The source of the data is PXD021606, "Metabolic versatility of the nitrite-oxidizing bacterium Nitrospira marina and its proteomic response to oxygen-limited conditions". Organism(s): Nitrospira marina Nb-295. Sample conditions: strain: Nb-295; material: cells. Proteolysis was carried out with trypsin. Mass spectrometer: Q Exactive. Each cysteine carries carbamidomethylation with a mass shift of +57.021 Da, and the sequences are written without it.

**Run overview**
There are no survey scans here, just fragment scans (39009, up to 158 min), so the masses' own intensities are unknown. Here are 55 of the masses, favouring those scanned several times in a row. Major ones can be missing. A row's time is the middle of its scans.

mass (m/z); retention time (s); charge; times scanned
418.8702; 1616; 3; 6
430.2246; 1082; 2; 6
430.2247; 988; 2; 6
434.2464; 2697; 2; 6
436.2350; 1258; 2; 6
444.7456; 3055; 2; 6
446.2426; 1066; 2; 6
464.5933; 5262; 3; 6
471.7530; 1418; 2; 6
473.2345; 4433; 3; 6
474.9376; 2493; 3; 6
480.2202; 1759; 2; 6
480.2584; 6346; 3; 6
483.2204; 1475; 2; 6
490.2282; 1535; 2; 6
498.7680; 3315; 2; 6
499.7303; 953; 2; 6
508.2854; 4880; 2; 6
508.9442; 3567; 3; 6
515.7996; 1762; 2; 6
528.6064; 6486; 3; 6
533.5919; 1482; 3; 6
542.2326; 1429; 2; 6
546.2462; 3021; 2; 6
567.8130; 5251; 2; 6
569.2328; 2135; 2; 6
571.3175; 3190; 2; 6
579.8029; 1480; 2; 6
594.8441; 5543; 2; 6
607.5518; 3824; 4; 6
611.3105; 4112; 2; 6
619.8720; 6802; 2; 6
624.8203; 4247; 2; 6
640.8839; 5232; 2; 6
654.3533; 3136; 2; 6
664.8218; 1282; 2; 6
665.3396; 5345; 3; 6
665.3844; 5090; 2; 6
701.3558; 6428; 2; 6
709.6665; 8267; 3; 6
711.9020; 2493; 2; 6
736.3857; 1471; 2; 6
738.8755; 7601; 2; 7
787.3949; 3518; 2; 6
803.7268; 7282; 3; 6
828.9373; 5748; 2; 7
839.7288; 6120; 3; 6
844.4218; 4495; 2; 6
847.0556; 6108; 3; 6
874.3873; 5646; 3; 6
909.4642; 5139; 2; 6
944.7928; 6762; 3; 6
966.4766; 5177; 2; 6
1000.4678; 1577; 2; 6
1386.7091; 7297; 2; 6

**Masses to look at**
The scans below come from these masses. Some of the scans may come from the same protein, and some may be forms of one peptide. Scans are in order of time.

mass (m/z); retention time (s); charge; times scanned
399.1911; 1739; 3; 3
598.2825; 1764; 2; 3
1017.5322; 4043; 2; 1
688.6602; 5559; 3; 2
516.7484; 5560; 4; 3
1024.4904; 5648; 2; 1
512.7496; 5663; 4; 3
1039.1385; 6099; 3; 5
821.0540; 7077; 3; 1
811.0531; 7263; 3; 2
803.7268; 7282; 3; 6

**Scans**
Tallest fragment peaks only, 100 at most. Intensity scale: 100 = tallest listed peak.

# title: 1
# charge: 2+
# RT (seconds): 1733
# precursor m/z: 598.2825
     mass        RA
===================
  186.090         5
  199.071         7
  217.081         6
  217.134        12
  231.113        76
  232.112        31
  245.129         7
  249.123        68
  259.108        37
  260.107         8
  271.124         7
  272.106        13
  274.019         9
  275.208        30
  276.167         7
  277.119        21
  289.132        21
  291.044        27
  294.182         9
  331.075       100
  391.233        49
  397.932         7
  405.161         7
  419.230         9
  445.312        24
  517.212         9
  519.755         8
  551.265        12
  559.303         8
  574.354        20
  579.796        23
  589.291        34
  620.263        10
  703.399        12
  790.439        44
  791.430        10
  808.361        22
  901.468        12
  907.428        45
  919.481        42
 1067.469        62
Peaks accounted for: 294.182: y2, 391.233: y3, 551.265: y4, 808.361: y6, 907.428: y7, 1067.469: y8, 289.132: b2, 276.167: y2-H2O, 271.124: b2-H2O, 272.106: b2-NH3, 405.161: internal CPF
Peptide candidates: {"KCVEQCPFK": "99%"}

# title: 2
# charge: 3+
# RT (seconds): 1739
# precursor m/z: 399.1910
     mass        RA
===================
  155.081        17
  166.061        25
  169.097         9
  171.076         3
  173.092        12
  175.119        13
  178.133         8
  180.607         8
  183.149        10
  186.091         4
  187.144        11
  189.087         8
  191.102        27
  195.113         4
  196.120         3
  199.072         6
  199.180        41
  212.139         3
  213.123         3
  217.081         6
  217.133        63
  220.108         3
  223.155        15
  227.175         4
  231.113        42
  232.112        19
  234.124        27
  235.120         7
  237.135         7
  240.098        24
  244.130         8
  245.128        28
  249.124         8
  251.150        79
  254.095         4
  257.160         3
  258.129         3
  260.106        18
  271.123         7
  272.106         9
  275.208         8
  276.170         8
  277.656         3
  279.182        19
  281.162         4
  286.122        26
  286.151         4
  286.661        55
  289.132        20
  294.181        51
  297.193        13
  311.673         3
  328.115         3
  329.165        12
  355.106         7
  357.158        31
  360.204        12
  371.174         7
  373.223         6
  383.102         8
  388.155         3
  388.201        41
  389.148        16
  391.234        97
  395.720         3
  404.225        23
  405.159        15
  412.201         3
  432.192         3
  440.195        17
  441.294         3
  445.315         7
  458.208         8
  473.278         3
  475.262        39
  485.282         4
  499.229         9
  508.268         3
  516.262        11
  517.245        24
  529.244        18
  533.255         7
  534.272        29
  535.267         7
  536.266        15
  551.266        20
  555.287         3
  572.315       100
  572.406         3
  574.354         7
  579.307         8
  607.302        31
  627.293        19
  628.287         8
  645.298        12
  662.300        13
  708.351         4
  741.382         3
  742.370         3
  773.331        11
Same neutral mass as scan 1, in a different charge state and at about the same time. Shared peaks include that scan's b2, y2, y3 and y4.
Peaks accounted for: 294.181: y2, 391.234: y3, 196.120: y3^2+, 551.266: y4, 289.132: b2, 388.201: b3, 517.245: b4, 645.298: b5, 276.170: y2-H2O, 373.223: y3-H2O, 533.255: y4-H2O, 662.300: y5-NH3, 271.123: b2-H2O, 272.106: b2-NH3, 371.174: b3-NH3, 186.091: b3-NH3^2+, 499.229: b4-H2O, 627.293: b5-H2O, 360.204: a3, 389.148: internal CVE, 405.159: internal CPF
Peptide candidates: {"KCVEQCPFK": "98%"}

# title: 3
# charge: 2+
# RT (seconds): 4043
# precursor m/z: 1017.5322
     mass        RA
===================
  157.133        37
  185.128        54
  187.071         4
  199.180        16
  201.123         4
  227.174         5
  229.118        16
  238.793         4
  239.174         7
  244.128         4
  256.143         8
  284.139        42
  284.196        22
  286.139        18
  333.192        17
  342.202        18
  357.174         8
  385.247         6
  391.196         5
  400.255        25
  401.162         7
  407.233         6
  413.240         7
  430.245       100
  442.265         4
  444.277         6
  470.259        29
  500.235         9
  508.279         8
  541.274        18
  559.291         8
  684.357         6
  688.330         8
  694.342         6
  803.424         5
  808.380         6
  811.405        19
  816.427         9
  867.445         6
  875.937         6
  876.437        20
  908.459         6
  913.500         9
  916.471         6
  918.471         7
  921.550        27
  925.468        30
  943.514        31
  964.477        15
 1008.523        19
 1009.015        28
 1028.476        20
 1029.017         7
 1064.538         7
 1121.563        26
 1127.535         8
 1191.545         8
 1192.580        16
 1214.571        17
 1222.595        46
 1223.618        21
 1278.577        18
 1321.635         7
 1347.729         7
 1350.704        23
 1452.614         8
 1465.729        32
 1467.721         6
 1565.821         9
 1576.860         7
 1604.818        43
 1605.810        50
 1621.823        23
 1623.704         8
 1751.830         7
Peaks accounted for: 333.192: y2, 430.245: y3, 559.291: y4, 688.330: y5, 816.427: y6, 1064.538: y8, 1121.563: y9, 1222.595: y10, 1350.704: y11, 1465.729: y12, 1621.823: y14, 811.405: y14^2+, 875.937: y15^2+, 925.468: y16^2+, 185.128: b2, 284.196: b3, 413.240: b4, 470.259: b5, 684.357: b7, 913.500: b9, 1604.818: b15, 541.274: y4-H2O, 916.471: y16-H2O^2+, 157.133: a2, 385.247: a4, 442.265: a5, 1008.523: precursor-H2O^2+, 1009.015: precursor-NH3^2+, 187.071: internal EG, 201.123: internal VE-CO, 229.118: internal VE, 244.128: internal DK, 256.143: internal PW-CO, 284.139: internal PW, 286.139: internal VEG, 342.202: internal IVE, 1605.810: b15 M+1
Peptide candidates: {"AIVEGVDKTGFTKEEPWK": "99%"}

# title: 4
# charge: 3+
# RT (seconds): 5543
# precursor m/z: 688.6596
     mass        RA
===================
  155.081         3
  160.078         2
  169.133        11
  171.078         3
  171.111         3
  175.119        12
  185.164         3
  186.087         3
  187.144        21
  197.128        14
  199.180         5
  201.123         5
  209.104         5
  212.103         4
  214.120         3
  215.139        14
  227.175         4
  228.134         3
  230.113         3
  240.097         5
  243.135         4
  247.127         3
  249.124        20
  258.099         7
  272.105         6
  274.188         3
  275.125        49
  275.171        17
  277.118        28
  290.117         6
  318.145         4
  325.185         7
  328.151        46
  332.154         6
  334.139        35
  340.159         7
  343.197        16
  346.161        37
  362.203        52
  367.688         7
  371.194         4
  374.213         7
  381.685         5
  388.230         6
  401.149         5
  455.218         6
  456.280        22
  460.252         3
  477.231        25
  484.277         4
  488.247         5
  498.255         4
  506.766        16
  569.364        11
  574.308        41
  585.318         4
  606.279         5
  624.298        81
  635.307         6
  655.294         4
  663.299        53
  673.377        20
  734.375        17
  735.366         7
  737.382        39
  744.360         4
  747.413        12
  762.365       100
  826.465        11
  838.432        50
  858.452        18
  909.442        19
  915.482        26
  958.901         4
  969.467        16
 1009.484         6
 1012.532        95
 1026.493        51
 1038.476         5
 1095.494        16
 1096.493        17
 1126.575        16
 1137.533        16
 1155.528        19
Peaks accounted for: 275.171: y3, 362.203: y4, 477.231: y5, 624.298: y6, 737.382: y7, 838.432: y8, 969.467: y9, 1026.493: y10, 1155.528: y11, 275.125: b2, 346.161: b3, 606.279: b5, 663.299: b6, 332.154: b6^2+, 762.365: b7, 381.685: b7^2+, 909.442: b8, 455.218: b8^2+, 1038.476: b9, 1095.494: b10, 201.123: y2-NH3, 230.113: y5-H2O^2+, 1137.533: y11-H2O, 328.151: b3-H2O, 744.360: b7-H2O, 655.294: b12-H2O^2+, 247.127: a2, 635.307: a6, 734.375: a7, 187.144: internal TI-CO, 197.128: internal TI-H2O, 209.104: internal HA, 215.139: internal TI, 249.124: internal FE-CO, 272.105: internal GMT-H2O, 277.118: internal FE, 290.117: internal GMT, 318.145: internal PYG, 334.139: internal FEG, 1096.493: b10 M+1
Peptide candidates: {"HHAPYGVFEGMTIFDSGAK": "99%"}

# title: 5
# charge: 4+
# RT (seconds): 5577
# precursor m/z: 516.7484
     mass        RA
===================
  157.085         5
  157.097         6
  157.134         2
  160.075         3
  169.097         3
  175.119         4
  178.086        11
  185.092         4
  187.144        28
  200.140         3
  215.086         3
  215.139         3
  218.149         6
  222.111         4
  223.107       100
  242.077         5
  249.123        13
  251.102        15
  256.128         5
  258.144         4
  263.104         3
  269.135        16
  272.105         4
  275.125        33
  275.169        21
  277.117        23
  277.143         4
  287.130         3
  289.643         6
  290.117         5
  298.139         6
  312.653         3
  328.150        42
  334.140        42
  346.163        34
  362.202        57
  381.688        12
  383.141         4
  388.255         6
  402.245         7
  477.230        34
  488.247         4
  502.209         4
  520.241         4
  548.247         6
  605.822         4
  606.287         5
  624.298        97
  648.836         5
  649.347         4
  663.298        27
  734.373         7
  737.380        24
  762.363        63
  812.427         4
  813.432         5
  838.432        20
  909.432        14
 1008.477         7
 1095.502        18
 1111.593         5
Same neutral mass as scan 4, at another charge. The peaks in common include that scan's b8, b10, y3, y4, y5, y6, y7 and y8.
Peaks accounted for: 218.149: y2, 275.169: y3, 362.202: y4, 477.230: y5, 624.298: y6, 312.653: y6^2+, 737.380: y7, 838.432: y8, 275.125: b2, 346.163: b3, 222.111: b4^2+, 663.298: b6, 762.363: b7, 381.688: b7^2+, 909.432: b8, 1095.502: b10, 548.247: b10^2+, 200.140: y2-H2O, 258.144: y3-NH3, 1008.477: y10-H2O, 328.150: b3-H2O, 734.373: a7, 157.097: internal GV, 169.097: internal AP, 187.144: internal TI-CO, 215.139: internal TI, 249.123: internal FE-CO, 263.104: internal FD, 272.105: internal GMT-H2O, 277.117: internal FE, 290.117: internal GMT, 334.140: internal FEG
Peptide candidates: {"HHAPYGVFEGMTIFDSGAK": "99%"}

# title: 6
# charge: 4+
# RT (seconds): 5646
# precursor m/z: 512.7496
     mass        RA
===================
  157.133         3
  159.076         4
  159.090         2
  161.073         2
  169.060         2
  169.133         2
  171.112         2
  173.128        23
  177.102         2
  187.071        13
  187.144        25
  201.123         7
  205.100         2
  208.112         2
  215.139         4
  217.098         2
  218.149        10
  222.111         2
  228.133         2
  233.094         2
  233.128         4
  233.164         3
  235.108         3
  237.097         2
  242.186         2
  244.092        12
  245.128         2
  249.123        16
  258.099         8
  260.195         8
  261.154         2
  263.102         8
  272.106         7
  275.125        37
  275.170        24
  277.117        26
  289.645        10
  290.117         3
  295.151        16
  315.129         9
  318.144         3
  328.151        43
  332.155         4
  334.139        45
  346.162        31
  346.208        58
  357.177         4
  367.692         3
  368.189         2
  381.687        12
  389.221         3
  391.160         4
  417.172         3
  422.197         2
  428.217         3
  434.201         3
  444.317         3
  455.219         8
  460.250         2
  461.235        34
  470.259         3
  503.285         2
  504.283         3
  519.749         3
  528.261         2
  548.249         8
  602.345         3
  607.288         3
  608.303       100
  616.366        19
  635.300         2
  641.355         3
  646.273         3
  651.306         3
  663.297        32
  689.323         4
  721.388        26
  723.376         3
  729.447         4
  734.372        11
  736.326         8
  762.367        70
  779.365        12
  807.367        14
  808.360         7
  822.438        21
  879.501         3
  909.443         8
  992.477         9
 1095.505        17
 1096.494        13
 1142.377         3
Peaks accounted for: 218.149: y2, 275.170: y3, 346.208: y4, 461.235: y5, 608.303: y6, 721.388: y7, 822.438: y8, 275.125: b2, 346.162: b3, 222.111: b4^2+, 663.297: b6, 332.155: b6^2+, 762.367: b7, 381.687: b7^2+, 909.443: b8, 455.219: b8^2+, 1095.505: b10, 548.249: b10^2+, 201.123: y2-NH3, 992.477: y10-H2O, 635.300: y12-NH3^2+, 328.151: b3-H2O, 734.372: a7, 159.076: internal EG-CO, 169.060: internal EG-H2O, 187.071: internal EG, 187.144: internal TI-CO, 205.100: internal MT-CO, 215.139: internal TI, 233.094: internal MT, 235.108: internal FD-CO, 244.092: internal DAG, 249.123: internal FE-CO, 263.102: internal FD, 272.106: internal GMT-H2O, 277.117: internal FE, 290.117: internal GMT, 315.129: internal DAGA, 318.144: internal PYG, 334.139: internal FEG, 391.160: internal FDAG
Peptide candidates: {"HHAPYGVFEGMTIFDAGAK": "99%"}

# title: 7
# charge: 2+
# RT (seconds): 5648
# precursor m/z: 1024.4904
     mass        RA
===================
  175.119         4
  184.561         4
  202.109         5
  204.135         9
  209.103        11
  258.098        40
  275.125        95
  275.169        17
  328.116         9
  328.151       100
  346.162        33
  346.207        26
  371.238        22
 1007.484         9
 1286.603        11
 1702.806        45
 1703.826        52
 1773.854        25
The same neutral mass as scan 6, at another charge and at about the same time. The peaks in common include scan 6's b2, b3, y3 and y4.
Peaks accounted for: 275.169: y3, 346.207: y4, 1286.603: y12, 1702.806: y16, 1773.854: y17, 275.125: b2, 346.162: b3, 328.151: b3-H2O, 209.103: internal HA
Peptide candidates: {"HHAPYGVFEGMTIFDAGAK": "90%"}

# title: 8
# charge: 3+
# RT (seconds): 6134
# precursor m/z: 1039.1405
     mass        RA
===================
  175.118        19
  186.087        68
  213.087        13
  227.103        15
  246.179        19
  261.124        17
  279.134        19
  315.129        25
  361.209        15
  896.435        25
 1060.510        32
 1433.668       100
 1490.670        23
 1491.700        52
Peaks accounted for: 246.179: y2, 361.209: y3, 896.435: y7, 1433.668: y12, 186.087: b2, 315.129: b3, 261.124: internal PY
Peptide candidates: {"GQEYM[Oxidation]WWNNVETKPYGGYPQFYDVK": "85%"}

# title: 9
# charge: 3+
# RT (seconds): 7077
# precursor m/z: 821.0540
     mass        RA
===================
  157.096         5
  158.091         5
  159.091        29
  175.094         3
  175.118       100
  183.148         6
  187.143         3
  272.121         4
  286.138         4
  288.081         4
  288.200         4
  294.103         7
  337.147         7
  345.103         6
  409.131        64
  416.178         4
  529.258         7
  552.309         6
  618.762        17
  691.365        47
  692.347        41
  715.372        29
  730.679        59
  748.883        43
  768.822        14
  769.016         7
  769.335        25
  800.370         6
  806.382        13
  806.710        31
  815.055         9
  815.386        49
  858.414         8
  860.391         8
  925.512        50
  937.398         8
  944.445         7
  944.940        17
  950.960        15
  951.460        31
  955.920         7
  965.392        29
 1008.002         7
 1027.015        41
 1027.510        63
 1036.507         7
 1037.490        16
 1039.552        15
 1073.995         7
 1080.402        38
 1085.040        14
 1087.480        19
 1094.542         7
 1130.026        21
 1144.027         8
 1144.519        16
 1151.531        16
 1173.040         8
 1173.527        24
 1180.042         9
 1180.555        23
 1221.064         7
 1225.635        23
Peaks accounted for: 175.118: y1, 288.200: y2, 552.309: y4, 715.372: y5, 925.512: y7, 1039.552: y8, 1225.635: y9, 691.365: y10^2+, 748.883: y11^2+, 1027.015: y16^2+, 157.096: b2, 294.103: b3, 409.131: b4, 965.392: b9, 618.762: b11^2+, 768.822: b13^2+, 1087.480: b18^2+, 1144.027: b19^2+, 158.091: y1-NH3, 1144.519: y18-NH3^2+, 1173.040: y19-NH3^2+, 937.398: a9, 815.055: precursor-H2O^3+, 815.386: precursor-NH3^3+, 286.138: internal DGL, 159.091: imm(W), 1027.510: y16^2+ M+1
Peptide candidates: {"VGDDGLWAEDRWNPLYYTIR and a sodium ion in place of a proton (+21.982 Da), position not fixed by the fragments": "90%"}

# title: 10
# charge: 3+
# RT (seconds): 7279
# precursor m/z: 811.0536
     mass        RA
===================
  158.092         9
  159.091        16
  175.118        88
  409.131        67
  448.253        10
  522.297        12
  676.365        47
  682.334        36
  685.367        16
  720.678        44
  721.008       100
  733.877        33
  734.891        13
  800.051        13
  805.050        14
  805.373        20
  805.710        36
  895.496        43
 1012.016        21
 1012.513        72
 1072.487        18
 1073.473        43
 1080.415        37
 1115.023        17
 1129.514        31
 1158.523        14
Peaks accounted for: 175.118: y1, 522.297: y4, 685.367: y5, 895.496: y7, 448.253: y7^2+, 676.365: y10^2+, 733.877: y11^2+, 1012.016: y16^2+, 409.131: b4, 1080.415: b10, 1072.487: b18^2+, 158.092: y1-NH3, 1129.514: y18-NH3^2+, 805.050: precursor-H2O^3+, 805.373: precursor-NH3^3+, 159.091: imm(W), 805.710: precursor-NH3^3+ M+1
Peptide candidates: {"VGDDGLWAEDRWNPLYYAIR with a sodium ion in place of a proton (+21.982 Da) (unlocalised)": "40%"}

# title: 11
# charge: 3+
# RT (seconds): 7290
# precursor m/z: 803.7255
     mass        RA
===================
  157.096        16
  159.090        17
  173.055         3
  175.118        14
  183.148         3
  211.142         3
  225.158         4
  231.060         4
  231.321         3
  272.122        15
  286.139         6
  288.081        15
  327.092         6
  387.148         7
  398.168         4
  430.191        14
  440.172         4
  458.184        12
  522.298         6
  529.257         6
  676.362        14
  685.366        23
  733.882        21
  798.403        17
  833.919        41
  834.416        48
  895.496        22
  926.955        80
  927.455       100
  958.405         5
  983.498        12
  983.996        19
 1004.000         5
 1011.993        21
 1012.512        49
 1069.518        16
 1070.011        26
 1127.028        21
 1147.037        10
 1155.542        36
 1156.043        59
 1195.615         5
Peaks accounted for: 175.118: y1, 522.298: y4, 685.366: y5, 895.496: y7, 1195.615: y9, 676.362: y10^2+, 733.882: y11^2+, 798.403: y12^2+, 833.919: y13^2+, 926.955: y14^2+, 983.498: y15^2+, 1011.993: y16^2+, 1069.518: y17^2+, 1127.028: y18^2+, 1155.542: y19^2+, 157.096: b2, 272.122: b3, 387.148: b4, 1147.037: y19-NH3^2+, 173.055: internal GD, 183.148: internal PL-CO, 211.142: internal PL, 231.060: internal DD, 286.139: internal DGL, 288.081: internal GDD, 398.168: internal YYA, 159.090: imm(W), 834.416: y13^2+ M+1, 927.455: y14^2+ M+1, 983.996: y15^2+ M+1, 1070.011: y17^2+ M+1, 1156.043: y19^2+ M+1
Peptide candidates: {"VGDDGLWAEDRWNPLYYAIR": "99%"}

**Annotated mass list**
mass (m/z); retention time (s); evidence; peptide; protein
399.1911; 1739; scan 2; KCVEQCPFK; a variant or close relative of nxrB
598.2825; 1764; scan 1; KCVEQCPFK; a variant or close relative of nxrB
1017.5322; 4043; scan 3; AIVEGVDKTGFTKEEPWK; nxrB
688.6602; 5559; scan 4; HHAPYGVFEGMTIFDSGAK; a variant or close relative of nxrB
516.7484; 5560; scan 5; HHAPYGVFEGMTIFDSGAK; a variant or close relative of nxrB
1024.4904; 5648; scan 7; HHAPYGVFEGMTIFDAGAK; nxrB
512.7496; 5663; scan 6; HHAPYGVFEGMTIFDAGAK; nxrB
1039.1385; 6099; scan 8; GQEYM[Oxidation]WWNNVETKPYGGYPQFYDVK; nxrB
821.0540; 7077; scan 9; VGDDGLWAEDRWNPLYYTIR with a sodium ion in place of a proton (+21.982 Da); the site is not settled; a variant or close relative of nxrB
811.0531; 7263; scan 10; VGDDGLWAEDRWNPLYYAIR + a sodium ion in place of a proton (+21.982 Da) (site open) (only a guess); a variant or close relative of nxrB, if the peptide is right
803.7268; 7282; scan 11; VGDDGLWAEDRWNPLYYAIR; a variant or close relative of nxrB

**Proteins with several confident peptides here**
- Scans 1, 2, 3, 4, 5, 6, 7, 8, 9 and 11: 7 peptides of Nitrite oxidoreductase beta subunit (nxrB, U6BKS5, Nitrospira marina) or of its close relatives. Scan 10 may belong here too.